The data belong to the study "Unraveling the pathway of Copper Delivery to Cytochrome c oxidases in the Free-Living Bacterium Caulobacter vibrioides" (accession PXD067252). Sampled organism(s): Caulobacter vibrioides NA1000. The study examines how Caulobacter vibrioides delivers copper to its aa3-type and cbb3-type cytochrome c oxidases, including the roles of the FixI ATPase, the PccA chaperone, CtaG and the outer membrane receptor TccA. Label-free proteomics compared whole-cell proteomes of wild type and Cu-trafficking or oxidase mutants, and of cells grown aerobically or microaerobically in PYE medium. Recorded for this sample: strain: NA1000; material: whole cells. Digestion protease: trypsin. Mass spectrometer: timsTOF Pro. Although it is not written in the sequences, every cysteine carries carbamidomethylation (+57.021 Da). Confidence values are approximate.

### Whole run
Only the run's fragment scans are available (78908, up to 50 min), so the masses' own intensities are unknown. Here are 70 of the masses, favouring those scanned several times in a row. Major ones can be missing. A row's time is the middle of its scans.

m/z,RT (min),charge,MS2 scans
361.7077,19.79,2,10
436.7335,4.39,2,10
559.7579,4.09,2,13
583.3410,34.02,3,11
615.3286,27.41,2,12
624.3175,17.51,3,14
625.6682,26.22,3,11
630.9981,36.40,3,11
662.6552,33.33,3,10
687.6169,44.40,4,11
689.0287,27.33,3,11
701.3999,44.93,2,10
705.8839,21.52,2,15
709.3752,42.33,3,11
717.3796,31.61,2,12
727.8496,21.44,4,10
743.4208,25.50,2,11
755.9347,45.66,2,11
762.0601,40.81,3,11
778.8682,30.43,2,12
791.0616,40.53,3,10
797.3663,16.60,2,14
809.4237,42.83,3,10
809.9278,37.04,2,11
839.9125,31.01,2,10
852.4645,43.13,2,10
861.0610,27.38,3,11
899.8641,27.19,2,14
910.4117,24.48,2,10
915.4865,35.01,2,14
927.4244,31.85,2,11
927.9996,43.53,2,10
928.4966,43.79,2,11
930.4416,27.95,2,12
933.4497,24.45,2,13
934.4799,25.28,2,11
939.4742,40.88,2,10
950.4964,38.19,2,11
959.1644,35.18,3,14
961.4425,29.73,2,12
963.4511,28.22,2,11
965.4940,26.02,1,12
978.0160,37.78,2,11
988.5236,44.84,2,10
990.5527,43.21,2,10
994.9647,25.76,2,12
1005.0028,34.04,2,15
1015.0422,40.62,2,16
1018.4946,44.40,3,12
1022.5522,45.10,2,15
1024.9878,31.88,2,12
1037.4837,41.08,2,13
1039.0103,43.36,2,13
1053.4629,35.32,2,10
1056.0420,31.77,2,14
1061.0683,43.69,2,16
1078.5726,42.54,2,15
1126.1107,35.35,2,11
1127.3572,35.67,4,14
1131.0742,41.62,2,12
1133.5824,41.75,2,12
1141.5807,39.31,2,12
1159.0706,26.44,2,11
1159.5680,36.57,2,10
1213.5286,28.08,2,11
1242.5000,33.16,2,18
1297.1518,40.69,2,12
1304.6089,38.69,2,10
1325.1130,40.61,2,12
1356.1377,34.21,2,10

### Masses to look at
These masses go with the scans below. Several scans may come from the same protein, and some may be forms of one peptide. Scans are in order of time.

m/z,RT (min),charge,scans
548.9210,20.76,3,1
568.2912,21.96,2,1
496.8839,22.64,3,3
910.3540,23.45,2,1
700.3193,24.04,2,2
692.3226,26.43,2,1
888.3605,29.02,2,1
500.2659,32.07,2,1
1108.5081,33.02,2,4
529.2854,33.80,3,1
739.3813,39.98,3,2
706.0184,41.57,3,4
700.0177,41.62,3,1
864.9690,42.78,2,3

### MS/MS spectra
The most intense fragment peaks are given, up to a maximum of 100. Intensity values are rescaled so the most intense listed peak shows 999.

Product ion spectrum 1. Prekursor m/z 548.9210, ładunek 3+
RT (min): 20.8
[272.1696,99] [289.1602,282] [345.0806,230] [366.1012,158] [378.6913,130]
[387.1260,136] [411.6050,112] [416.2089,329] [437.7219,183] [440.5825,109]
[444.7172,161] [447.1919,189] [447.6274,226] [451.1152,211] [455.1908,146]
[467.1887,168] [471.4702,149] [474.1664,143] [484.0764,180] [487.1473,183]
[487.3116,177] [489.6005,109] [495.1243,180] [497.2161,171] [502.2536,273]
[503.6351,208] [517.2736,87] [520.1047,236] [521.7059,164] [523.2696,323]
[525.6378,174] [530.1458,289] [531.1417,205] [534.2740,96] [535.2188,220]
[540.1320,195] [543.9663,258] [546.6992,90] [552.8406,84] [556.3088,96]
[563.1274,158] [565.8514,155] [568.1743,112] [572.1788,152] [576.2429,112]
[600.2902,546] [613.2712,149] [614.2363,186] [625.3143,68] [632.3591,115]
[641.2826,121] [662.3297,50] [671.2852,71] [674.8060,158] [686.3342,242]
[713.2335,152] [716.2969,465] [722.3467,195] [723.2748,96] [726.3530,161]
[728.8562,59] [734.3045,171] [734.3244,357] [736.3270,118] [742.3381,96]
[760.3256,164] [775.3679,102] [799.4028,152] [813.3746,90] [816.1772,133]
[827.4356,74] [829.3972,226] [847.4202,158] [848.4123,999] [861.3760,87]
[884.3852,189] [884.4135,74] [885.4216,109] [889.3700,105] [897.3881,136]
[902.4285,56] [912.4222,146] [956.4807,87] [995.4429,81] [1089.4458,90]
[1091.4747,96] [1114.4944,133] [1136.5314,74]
Peak assignments:
272.1696 → y2
378.6913 → y6++
416.2089 → b3
556.3088 → y4
600.2902 → b5
760.3256 → b6
861.3760 → a7
885.4216 → y7
889.3700 → b7
1089.4458 → b9
1114.4944 → y9-H2O
Putative peptide: RVCPSCEAEHFPR
Chance of being right: 0.90
Protein: NAD(+) diphosphatase (CCNA_00267, A0A0H3C5J2)

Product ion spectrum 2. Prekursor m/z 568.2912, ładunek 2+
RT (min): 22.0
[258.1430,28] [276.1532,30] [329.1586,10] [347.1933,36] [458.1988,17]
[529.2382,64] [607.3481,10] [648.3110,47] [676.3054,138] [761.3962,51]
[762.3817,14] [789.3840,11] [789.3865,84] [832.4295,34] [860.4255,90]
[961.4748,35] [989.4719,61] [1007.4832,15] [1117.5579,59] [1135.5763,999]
Peak assignments:
258.1430 → y2-H2O
276.1532 → y2
329.1586 → b3
347.1933 → y3
458.1988 → b4
529.2382 → b5
607.3481 → y5
648.3110 → a6
676.3054 → b6
761.3962 → a7
789.3865 → b7
832.4295 → a8
860.4255 → b8
961.4748 → y9-H2O
989.4719 → b9
1135.5763 → precursor
Putative peptide: RGDEAFLAEK
Chance of being right: 0.99
Protein: NAD(+) diphosphatase (CCNA_00267, A0A0H3C5J2)

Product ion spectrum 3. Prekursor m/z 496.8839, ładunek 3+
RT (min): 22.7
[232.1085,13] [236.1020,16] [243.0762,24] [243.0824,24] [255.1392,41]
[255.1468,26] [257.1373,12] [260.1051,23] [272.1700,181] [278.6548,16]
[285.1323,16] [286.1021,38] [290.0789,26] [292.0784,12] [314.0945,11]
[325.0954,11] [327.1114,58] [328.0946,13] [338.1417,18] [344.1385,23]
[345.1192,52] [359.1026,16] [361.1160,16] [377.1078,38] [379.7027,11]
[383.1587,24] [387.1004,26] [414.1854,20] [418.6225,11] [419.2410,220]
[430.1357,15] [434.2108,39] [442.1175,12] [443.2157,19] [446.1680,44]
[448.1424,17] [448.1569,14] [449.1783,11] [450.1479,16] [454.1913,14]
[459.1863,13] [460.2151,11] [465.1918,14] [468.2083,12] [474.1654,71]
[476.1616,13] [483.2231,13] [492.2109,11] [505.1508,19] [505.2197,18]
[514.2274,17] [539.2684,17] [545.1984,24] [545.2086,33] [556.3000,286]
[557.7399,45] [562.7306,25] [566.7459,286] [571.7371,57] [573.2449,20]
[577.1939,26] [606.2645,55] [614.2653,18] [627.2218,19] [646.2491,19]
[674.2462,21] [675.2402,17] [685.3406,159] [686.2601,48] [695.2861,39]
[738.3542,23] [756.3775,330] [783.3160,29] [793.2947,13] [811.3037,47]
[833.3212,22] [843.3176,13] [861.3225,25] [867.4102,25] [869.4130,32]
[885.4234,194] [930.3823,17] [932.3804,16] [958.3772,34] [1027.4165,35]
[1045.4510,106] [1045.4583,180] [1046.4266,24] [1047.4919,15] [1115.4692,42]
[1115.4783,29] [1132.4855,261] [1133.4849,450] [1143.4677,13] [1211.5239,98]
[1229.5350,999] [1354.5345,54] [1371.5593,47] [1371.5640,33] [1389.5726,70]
Against scan 1, this peptide measures about 156.11 Da lighter. The peaks in common include scan 1's y2, y4 and y7. Shifted by that mass: scan 1's b3 to 260.1051 (b2 here).
Peak assignments:
232.1085 → a2
255.1468 → y2-NH3
257.1373 → int. HF-CO
260.1051 → b2
272.1700 → y2
278.6548 → y4++
285.1323 → int. HF
290.0789 → int. CE
361.1160 → int. CEA
419.2410 → y3
434.2108 → y7-H2O++
443.2157 → y7++
474.1654 → int. PSCE
505.1508 → int. CPSC
514.2274 → y8-H2O++
539.2684 → y4-NH3
545.1984 → int. PSCEA
556.3000 → y4
557.7399 → y9-H2O++
566.7459 → y9++
606.2645 → y10-H2O++
674.2462 → int. PSCEAE
685.3406 → y5
695.2861 → y11++
756.3775 → y6
867.4102 → y7-H2O
885.4234 → y7
1045.4510 → y8
1115.4692 → y9-NH3
1132.4855 → y9
1211.5239 → y10-H2O
1229.5350 → y10
1371.5593 → y11-H2O
1389.5726 → y11
Putative peptide: VCPSCEAEHFPR
Chance of being right: 0.99
Protein: NAD(+) diphosphatase (CCNA_00267, A0A0H3C5J2)

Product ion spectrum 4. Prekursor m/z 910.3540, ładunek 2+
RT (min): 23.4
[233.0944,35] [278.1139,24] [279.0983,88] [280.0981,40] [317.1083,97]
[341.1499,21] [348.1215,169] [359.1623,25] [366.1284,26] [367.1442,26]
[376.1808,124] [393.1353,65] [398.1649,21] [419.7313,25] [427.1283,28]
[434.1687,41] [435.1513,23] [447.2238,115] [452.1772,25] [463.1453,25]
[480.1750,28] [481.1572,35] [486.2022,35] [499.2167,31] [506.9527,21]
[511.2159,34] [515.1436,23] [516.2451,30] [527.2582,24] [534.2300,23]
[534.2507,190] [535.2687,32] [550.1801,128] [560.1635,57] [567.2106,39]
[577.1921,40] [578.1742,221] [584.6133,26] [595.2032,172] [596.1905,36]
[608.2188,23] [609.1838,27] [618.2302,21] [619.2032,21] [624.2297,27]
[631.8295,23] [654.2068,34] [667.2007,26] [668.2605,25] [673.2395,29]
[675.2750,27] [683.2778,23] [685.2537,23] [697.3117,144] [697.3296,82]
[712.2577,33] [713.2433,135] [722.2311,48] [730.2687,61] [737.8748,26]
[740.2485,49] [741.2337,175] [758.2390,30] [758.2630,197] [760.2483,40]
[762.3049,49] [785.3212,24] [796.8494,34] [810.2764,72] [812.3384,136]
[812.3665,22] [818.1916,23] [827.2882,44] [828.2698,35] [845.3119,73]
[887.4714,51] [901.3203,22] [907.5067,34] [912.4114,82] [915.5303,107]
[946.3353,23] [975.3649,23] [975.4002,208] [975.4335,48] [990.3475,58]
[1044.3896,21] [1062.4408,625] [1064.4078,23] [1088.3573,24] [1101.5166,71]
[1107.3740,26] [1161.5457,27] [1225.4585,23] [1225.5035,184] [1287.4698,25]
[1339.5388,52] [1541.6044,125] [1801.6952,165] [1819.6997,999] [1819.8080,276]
Peak assignments:
278.1139 → int. NY
279.0983 → b2
317.1083 → int. SDN
348.1215 → b3-H2O
359.1623 → y3-NH3
366.1284 → b3
376.1808 → y3
398.1649 → y7-NH3++
447.2238 → y4
463.1453 → b4-H2O
480.1750 → int. SDNY
481.1572 → b4
516.2451 → y5-H2O
534.2507 → y5
577.1921 → b5-H2O
578.1742 → b5-NH3
595.2032 → b5
697.3117 → y6
730.2687 → a6
740.2485 → b6-H2O
741.2337 → b6-NH3
758.2630 → b6
762.3049 → y13-H2O++
812.3384 → y7
827.2882 → b7-H2O
828.2698 → b7-NH3
975.4002 → y8
990.3475 → b8-H2O
1062.4408 → y9
1225.5035 → y10
1339.5388 → y11
1541.6044 → y13
1819.6997 → precursor
Putative peptide: YDSDNYSYDYSANDK
Chance of being right: 0.99
Protein: TonB-dependent receptor (CCNA_00451, A0A0H3C3S0)

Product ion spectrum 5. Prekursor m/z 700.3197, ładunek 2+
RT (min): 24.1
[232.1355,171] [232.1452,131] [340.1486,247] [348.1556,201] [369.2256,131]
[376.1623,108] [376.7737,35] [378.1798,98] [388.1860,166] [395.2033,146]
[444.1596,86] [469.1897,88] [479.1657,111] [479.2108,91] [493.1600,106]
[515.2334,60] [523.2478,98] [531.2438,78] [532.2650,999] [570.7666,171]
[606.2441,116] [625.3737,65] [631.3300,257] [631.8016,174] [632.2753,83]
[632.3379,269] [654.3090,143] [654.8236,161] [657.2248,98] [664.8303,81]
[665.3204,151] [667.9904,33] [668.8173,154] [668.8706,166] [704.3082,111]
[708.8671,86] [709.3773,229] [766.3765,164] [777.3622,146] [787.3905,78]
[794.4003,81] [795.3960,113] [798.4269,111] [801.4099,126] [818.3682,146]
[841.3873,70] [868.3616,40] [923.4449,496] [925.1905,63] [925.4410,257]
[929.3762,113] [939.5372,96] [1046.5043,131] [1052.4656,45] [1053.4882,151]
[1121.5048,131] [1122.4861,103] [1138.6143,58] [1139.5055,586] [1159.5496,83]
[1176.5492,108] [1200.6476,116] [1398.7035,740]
Peak assignments:
348.1556 → b3
378.1798 → y3-NH3
395.2033 → y3
515.2334 → y4-NH3
532.2650 → y4
606.2441 → b5
631.3300 → y5
777.3622 → y6-NH3
794.4003 → y6
868.3616 → b7
923.4449 → y7
1052.4656 → y8
1121.5048 → y9-H2O
1122.4861 → y9-NH3
1139.5055 → y9
Putative peptide: M[+15.9949]ISEEYVHYGR
Chance of being right: 0.99
Protein: TonB-dependent receptor (CCNA_00451, A0A0H3C3S0)

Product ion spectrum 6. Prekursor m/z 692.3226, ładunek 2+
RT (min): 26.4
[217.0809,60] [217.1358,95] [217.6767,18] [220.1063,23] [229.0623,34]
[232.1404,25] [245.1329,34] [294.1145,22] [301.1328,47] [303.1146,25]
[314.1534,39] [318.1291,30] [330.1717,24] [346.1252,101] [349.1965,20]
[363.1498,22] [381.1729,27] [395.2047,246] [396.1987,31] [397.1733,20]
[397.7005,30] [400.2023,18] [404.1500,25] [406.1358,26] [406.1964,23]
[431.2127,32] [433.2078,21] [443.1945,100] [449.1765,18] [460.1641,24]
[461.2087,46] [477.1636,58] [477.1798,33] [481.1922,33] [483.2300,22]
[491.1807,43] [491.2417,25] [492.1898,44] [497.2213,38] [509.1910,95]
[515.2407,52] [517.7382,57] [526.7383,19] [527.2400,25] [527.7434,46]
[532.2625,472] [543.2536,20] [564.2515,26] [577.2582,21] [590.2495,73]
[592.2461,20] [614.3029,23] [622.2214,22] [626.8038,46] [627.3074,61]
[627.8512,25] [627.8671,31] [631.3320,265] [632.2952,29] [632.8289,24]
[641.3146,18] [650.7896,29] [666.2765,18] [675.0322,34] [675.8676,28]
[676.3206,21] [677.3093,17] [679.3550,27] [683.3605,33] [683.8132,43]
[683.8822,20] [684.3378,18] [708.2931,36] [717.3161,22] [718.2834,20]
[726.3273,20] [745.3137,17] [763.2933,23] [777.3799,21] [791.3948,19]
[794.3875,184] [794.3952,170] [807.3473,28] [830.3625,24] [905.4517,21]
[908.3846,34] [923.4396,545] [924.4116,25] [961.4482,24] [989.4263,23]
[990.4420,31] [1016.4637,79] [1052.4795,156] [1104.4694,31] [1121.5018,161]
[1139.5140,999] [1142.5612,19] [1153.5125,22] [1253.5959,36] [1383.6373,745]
Relative to scan 5, this peptide measures about 15.99 Da lighter. Recurring here: that scan's y3, y4, y5, y6, y7, y8 and y9. Moved by the same mass: that scan's b5 to 590.2495.
Peak assignments:
217.0809 → int. SE
217.1358 → a2
232.1404 → y2
245.1329 → b2
314.1534 → b3-H2O
346.1252 → int. SEE
395.2047 → y3
397.7005 → y6++
443.1945 → b4-H2O
461.2087 → b4
509.1910 → int. SEEY
515.2407 → y4-NH3
517.7382 → y8-H2O++
526.7383 → y8++
532.2625 → y4
590.2495 → b5
614.3029 → y5-NH3
626.8038 → y10++
627.3074 → y10++ 13C
631.3320 → y5
683.8132 → precursor-NH3++
794.3952 → y6
923.4396 → y7
1052.4795 → y8
1121.5018 → y9-H2O
1139.5140 → y9
1383.6373 → precursor
Putative peptide: MISEEYVHYGR
Chance of being right: 0.99
Protein: TonB-dependent receptor (CCNA_00451, A0A0H3C3S0)

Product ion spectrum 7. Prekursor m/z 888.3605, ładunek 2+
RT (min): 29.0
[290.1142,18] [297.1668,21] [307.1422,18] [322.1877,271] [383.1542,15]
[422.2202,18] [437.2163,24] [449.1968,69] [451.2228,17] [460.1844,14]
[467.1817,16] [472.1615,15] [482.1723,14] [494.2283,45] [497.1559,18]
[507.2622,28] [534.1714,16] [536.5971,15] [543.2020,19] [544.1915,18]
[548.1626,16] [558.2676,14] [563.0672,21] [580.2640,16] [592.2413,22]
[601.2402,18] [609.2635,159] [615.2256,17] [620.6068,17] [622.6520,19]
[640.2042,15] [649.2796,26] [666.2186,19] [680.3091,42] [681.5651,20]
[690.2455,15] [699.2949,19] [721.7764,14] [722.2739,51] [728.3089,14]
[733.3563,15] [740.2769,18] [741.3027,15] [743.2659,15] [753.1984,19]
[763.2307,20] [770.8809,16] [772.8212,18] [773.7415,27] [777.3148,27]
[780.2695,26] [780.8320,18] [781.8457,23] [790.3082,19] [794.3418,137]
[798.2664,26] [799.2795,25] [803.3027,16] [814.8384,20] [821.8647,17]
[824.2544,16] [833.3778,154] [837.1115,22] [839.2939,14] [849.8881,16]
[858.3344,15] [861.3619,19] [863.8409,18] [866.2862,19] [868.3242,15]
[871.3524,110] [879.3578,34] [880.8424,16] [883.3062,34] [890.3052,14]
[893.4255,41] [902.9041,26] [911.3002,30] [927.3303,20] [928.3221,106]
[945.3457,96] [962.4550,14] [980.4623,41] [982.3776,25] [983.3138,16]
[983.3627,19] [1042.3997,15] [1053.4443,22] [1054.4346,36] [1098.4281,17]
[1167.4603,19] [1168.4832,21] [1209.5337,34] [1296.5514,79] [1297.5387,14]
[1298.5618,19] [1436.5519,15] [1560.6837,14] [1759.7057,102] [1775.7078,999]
Peak assignments:
322.1877 → y2
437.2163 → y3
449.1968 → b4
494.2283 → y4
592.2413 → y5-NH3
609.2635 → y5
680.3091 → y6
721.7764 → y12++
777.3148 → y7-NH3
794.3418 → y7
803.3027 → y13++
866.2862 → b7-NH3
879.3578 → precursor-H2O++
883.3062 → b7
893.4255 → y8
982.3776 → b8
1053.4443 → y9
1167.4603 → b10
1775.7078 → precursor
Putative peptide: LGYDCNCVNAN[+0.9840]GDFR
Chance of being right: 0.99
Protein: TonB-dependent receptor (CCNA_00451, A0A0H3C3S0)

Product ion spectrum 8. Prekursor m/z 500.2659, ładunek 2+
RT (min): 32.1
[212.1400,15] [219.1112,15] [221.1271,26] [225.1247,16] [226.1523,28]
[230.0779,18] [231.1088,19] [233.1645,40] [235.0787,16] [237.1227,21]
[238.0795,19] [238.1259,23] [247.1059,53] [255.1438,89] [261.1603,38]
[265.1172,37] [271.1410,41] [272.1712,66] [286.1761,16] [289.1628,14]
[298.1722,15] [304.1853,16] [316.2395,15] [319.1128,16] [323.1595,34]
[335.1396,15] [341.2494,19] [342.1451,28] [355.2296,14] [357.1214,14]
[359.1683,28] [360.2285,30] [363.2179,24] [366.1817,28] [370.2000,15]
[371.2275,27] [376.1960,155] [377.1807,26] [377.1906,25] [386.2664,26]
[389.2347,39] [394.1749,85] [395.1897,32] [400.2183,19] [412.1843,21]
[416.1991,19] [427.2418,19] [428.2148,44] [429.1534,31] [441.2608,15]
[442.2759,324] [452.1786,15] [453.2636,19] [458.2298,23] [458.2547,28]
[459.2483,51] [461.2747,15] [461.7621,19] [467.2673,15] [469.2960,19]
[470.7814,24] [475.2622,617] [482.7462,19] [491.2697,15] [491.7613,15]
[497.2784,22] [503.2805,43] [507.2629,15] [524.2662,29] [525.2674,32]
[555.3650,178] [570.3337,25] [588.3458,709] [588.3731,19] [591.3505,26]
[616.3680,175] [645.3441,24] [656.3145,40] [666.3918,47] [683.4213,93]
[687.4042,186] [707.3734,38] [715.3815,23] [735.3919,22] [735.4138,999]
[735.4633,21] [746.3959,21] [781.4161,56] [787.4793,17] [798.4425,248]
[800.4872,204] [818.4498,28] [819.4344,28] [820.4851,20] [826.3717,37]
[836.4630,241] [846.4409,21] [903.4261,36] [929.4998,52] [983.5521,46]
Peak assignments:
233.1645 → int. FL-CO
237.1227 → a2
247.1059 → b2-H2O
261.1603 → int. FL
265.1172 → b2
289.1628 → y2
359.1683 → y3-NH3
360.2285 → int. FLV
376.1960 → y3
394.1749 → b3-H2O
412.1843 → b3
458.2298 → y4-NH3
461.2747 → int. TFLV
475.2622 → y4
491.2697 → precursor-H2O++
491.7613 → precursor-NH3++
497.2784 → a4
507.2629 → b4-H2O
525.2674 → b4
570.3337 → y5-H2O
588.3458 → y5
735.4138 → y6
818.4498 → y7-H2O
819.4344 → y7-NH3
836.4630 → y7
Putative peptide: YTFLVSNR
Chance of being right: 0.99
Protein: TonB-dependent receptor (CCNA_00451, A0A0H3C3S0)
Probable second peptide in the scan: AMDQLGLPR (2+), giving y2 272.1712, y4 442.2759, y5 555.3650, y6 683.4213, y7 798.4425

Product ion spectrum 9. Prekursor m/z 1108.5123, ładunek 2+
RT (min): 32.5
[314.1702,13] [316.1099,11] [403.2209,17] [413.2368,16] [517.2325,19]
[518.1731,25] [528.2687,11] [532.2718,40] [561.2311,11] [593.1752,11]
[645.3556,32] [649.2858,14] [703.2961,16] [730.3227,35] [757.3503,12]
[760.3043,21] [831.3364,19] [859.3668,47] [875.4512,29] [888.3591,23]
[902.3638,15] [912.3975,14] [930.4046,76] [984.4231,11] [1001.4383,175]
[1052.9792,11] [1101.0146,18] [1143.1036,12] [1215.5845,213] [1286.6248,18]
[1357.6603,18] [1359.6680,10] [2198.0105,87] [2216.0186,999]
Peak assignments:
314.1702 → b3
413.2368 → b4
528.2687 → b5
532.2718 → y4
645.3556 → y5
730.3227 → b7
859.3668 → b8
875.4512 → y7
912.3975 → b9-H2O
930.4046 → b9
1001.4383 → b10
1215.5845 → y10
1286.6248 → y11
1357.6603 → y12
2216.0186 → precursor
Putative peptide: IAEVDSDEAAPDQTELEEVR
Chance of being right: 0.99
Protein: NAD(+) diphosphatase (CCNA_00267, A0A0H3C5J2)

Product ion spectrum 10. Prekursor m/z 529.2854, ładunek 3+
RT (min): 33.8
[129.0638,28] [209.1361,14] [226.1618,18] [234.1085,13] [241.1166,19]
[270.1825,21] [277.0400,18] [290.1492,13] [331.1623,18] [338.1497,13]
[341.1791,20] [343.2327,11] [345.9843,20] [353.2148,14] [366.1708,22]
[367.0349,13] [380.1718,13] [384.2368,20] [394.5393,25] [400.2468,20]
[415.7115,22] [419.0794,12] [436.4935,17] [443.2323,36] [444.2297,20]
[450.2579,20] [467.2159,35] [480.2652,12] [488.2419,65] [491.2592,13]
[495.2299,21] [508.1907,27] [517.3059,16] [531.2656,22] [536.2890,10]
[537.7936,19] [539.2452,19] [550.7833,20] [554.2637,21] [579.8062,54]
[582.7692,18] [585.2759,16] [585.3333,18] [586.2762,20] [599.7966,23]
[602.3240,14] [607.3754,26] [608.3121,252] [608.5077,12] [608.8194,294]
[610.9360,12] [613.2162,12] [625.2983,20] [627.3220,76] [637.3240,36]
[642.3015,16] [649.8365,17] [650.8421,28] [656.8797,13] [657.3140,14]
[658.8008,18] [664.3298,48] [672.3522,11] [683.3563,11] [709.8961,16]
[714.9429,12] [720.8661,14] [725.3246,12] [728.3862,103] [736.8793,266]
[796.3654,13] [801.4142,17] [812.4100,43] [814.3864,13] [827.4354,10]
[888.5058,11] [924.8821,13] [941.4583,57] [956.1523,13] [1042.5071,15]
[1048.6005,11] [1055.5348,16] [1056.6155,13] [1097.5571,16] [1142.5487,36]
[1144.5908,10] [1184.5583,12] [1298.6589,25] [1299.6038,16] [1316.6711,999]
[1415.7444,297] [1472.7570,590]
Peak assignments:
270.1825 → b3
290.1492 → y2
353.2148 → b4-H2O
415.7115 → y6++
488.2419 → y4
536.2890 → y8++
579.8062 → y9++
599.7966 → y10-NH3++
608.3121 → y10++
608.8194 → y10++ 13C
627.3220 → y5-NH3
649.8365 → y11-H2O++
736.8793 → y13++
812.4100 → y6-H2O
941.4583 → y7-NH3
1298.6589 → y11-H2O
1316.6711 → y11
1415.7444 → y12
1472.7570 → y13
Putative peptide: LGVTGSLQWRPTDR
Chance of being right: 0.99
Protein: TonB-dependent receptor (CCNA_00451, A0A0H3C3S0)

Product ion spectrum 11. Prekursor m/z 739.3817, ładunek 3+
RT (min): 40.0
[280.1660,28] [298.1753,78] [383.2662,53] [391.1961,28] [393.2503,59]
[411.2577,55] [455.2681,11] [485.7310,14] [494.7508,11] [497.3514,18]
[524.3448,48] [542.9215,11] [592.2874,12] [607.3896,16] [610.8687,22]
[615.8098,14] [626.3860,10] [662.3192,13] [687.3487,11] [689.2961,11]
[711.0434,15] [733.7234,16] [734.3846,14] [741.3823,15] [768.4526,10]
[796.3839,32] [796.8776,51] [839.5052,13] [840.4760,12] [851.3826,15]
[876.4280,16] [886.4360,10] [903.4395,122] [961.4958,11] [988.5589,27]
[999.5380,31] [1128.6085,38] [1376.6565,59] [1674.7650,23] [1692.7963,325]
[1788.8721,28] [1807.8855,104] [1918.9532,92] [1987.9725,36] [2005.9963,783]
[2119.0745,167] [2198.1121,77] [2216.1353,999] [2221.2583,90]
Peak assignments:
280.1660 → b3-H2O
298.1753 → b3
383.2662 → a4
391.1961 → y3
393.2503 → b4-H2O
411.2577 → b4
485.7310 → y8-NH3++
524.3448 → b5
607.3896 → b6-H2O
662.3192 → y5
796.3839 → y14++
840.4760 → b8
903.4395 → y16++
1376.6565 → y12
1674.7650 → y15-H2O
1692.7963 → y15
1788.8721 → y16-NH3
1918.9532 → y17
1987.9725 → y18-H2O
2005.9963 → y18
2119.0745 → y19
2216.1353 → precursor
Putative peptide: PLSIITNTFAGNPLDRDSER
Chance of being right: 0.90
Protein: NAD(+) diphosphatase (CCNA_00267, A0A0H3C5J2)

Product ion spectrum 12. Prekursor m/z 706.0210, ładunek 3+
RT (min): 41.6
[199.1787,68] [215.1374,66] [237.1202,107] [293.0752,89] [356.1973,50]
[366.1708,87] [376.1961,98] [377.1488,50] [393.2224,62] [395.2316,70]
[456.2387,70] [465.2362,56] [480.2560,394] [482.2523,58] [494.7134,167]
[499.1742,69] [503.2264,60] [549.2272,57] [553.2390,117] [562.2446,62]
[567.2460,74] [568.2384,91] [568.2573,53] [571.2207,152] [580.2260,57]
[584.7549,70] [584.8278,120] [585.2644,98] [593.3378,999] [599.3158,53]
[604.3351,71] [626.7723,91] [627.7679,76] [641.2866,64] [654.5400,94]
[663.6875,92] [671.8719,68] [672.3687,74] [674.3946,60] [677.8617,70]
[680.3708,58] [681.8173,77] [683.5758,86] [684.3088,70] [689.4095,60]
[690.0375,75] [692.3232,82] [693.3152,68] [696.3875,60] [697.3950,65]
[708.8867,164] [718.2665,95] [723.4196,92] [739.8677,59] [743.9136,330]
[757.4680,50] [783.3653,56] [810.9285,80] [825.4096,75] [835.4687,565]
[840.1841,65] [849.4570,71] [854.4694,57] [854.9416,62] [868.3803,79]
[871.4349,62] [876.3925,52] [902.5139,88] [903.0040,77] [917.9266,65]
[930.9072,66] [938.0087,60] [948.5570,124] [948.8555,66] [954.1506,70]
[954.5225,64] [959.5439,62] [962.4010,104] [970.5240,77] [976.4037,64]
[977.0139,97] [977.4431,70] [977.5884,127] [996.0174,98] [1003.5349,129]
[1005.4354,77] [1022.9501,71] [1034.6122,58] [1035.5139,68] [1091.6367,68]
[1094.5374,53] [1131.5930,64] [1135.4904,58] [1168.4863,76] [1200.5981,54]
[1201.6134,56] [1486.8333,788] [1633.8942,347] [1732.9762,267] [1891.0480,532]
Peak assignments:
376.1961 → y3-NH3
393.2224 → y3
480.2560 → y4
494.7134 → b8-NH3++
503.2264 → b8++
584.7549 → b9++
593.3378 → y5
641.2866 → b10++
689.4095 → y6-NH3
835.4687 → y7
854.9416 → y14-H2O++
948.5570 → y8
977.4431 → a8
1005.4354 → b8
1168.4863 → b9
Putative peptide: FQNNRDETYLEIISFAR
Chance of being right: 0.90
Protein: TonB-dependent receptor (CCNA_00451, A0A0H3C3S0)

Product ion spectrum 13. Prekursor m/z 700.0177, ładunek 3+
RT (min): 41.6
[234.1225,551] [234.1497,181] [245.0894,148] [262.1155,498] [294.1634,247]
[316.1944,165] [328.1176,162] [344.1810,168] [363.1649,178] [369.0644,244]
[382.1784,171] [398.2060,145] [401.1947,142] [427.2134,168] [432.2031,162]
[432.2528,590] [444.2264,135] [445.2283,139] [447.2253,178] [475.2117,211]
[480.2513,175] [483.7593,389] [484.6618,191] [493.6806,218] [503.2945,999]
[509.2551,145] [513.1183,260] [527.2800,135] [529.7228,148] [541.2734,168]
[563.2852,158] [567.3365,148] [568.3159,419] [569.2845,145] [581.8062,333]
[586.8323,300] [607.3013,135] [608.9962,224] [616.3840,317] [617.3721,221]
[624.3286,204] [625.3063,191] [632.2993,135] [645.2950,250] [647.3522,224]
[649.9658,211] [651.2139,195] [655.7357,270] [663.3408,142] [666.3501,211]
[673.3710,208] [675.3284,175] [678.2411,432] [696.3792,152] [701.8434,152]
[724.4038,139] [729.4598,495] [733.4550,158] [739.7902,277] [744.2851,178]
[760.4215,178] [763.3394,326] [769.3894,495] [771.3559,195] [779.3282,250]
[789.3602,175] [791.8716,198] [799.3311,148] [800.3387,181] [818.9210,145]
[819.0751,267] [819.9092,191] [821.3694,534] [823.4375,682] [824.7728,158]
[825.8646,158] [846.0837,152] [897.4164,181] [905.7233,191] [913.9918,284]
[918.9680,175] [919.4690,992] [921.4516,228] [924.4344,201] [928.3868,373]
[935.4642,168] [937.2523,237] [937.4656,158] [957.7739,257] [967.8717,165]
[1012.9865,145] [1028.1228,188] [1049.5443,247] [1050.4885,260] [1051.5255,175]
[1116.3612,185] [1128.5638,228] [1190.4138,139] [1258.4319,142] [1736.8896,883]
Peak assignments:
234.1225 → a2
245.0894 → b2-NH3
262.1155 → b2
363.1649 → b3
444.2264 → b4-H2O
563.2852 → b5
581.8062 → y10++
818.9210 → y14++
918.9680 → y16++
924.4344 → b16-NH3++
935.4642 → y8
1049.5443 → b9
Putative peptide: NFTVTLEMINLTDEKDSK
Chance of being right: 0.90
Protein: TonB-dependent receptor (CCNA_00451, A0A0H3C3S0)

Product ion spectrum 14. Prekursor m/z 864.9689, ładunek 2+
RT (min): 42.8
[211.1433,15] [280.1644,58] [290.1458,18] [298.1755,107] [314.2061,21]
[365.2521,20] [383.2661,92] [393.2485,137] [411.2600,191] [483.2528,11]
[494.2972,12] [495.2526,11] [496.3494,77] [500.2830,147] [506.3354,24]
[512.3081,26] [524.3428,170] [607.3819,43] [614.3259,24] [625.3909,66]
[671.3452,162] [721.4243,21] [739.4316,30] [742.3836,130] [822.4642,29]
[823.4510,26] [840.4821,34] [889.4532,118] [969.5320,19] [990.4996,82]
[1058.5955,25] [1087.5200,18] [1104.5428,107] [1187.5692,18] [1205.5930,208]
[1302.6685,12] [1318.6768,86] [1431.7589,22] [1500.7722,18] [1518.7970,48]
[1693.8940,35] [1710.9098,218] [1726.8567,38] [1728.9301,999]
Relative to scan 11, the neutral mass is about 487.20 Da lighter. Shared peaks include that scan's b3, b4, b5 and b8. Moved by the same mass: scan 11's y12 to 889.4532 (y8 here), y15 to 1205.5930 (y11 here), y17 to 1431.7589 (y13 here), y18 to 1518.7970 (y14 here).
Peak assignments:
211.1433 → b2
280.1644 → b3-H2O
290.1458 → y2
298.1755 → b3
314.2061 → int. LSI
383.2661 → a4
393.2485 → b4-H2O
411.2600 → b4
483.2528 → y4-NH3
496.3494 → a5
500.2830 → y4
506.3354 → b5-H2O
524.3428 → b5
607.3819 → b6-H2O
614.3259 → y5
625.3909 → b6
671.3452 → y6
721.4243 → b7-H2O
739.4316 → b7
742.3836 → y7
822.4642 → b8-H2O
823.4510 → b8-NH3
840.4821 → b8
889.4532 → y8
969.5320 → b9-H2O
990.4996 → y9
1058.5955 → b10
1087.5200 → y10-NH3
1104.5428 → y10
1187.5692 → y11-H2O
1205.5930 → y11
1318.6768 → y12
1431.7589 → y13
1500.7722 → y14-H2O
1518.7970 → y14
1728.9301 → precursor
Putative peptide: PLSIITNTFAGNPLDR
Chance of being right: 0.99
Protein: NAD(+) diphosphatase (CCNA_00267, A0A0H3C5J2)

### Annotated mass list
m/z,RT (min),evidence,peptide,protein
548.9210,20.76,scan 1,RVCPSCEAEHFPR,NAD(+) diphosphatase (A0A0H3C5J2)
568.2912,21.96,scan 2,RGDEAFLAEK,NAD(+) diphosphatase (A0A0H3C5J2)
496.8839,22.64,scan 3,VCPSCEAEHFPR,NAD(+) diphosphatase (A0A0H3C5J2)
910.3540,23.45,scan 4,YDSDNYSYDYSANDK,TonB-dependent receptor (A0A0H3C3S0)
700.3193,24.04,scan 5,M[+15.9949]ISEEYVHYGR,TonB-dependent receptor (A0A0H3C3S0)
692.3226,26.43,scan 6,MISEEYVHYGR,TonB-dependent receptor (A0A0H3C3S0)
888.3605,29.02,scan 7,LGYDCNCVNAN[+0.9840]GDFR,TonB-dependent receptor (A0A0H3C3S0)
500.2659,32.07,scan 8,YTFLVSNR,TonB-dependent receptor (A0A0H3C3S0)
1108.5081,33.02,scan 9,IAEVDSDEAAPDQTELEEVR,NAD(+) diphosphatase (A0A0H3C5J2)
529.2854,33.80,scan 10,LGVTGSLQWRPTDR,TonB-dependent receptor (A0A0H3C3S0)
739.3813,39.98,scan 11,PLSIITNTFAGNPLDRDSER,NAD(+) diphosphatase (A0A0H3C5J2)
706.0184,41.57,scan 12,FQNNRDETYLEIISFAR,TonB-dependent receptor (A0A0H3C3S0)
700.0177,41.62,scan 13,NFTVTLEMINLTDEKDSK,TonB-dependent receptor (A0A0H3C3S0)
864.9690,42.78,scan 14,PLSIITNTFAGNPLDR,NAD(+) diphosphatase (A0A0H3C5J2)

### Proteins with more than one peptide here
- Scans 1, 2, 3, 9, 11 and 14: 6 peptides of NAD(+) diphosphatase (CCNA_00267, A0A0H3C5J2). These scans cover residues 2-31, 165-177 and 256-275 of its 313 residues.
- Scans 4, 5, 6, 7, 8, 10, 12 and 13: 7 peptides of TonB-dependent receptor (CCNA_00451, A0A0H3C3S0). These scans cover residues 212-219, 332-345, 357-373, 458-472, 611-625, 969-986 and 993-1003 of its 1013 residues.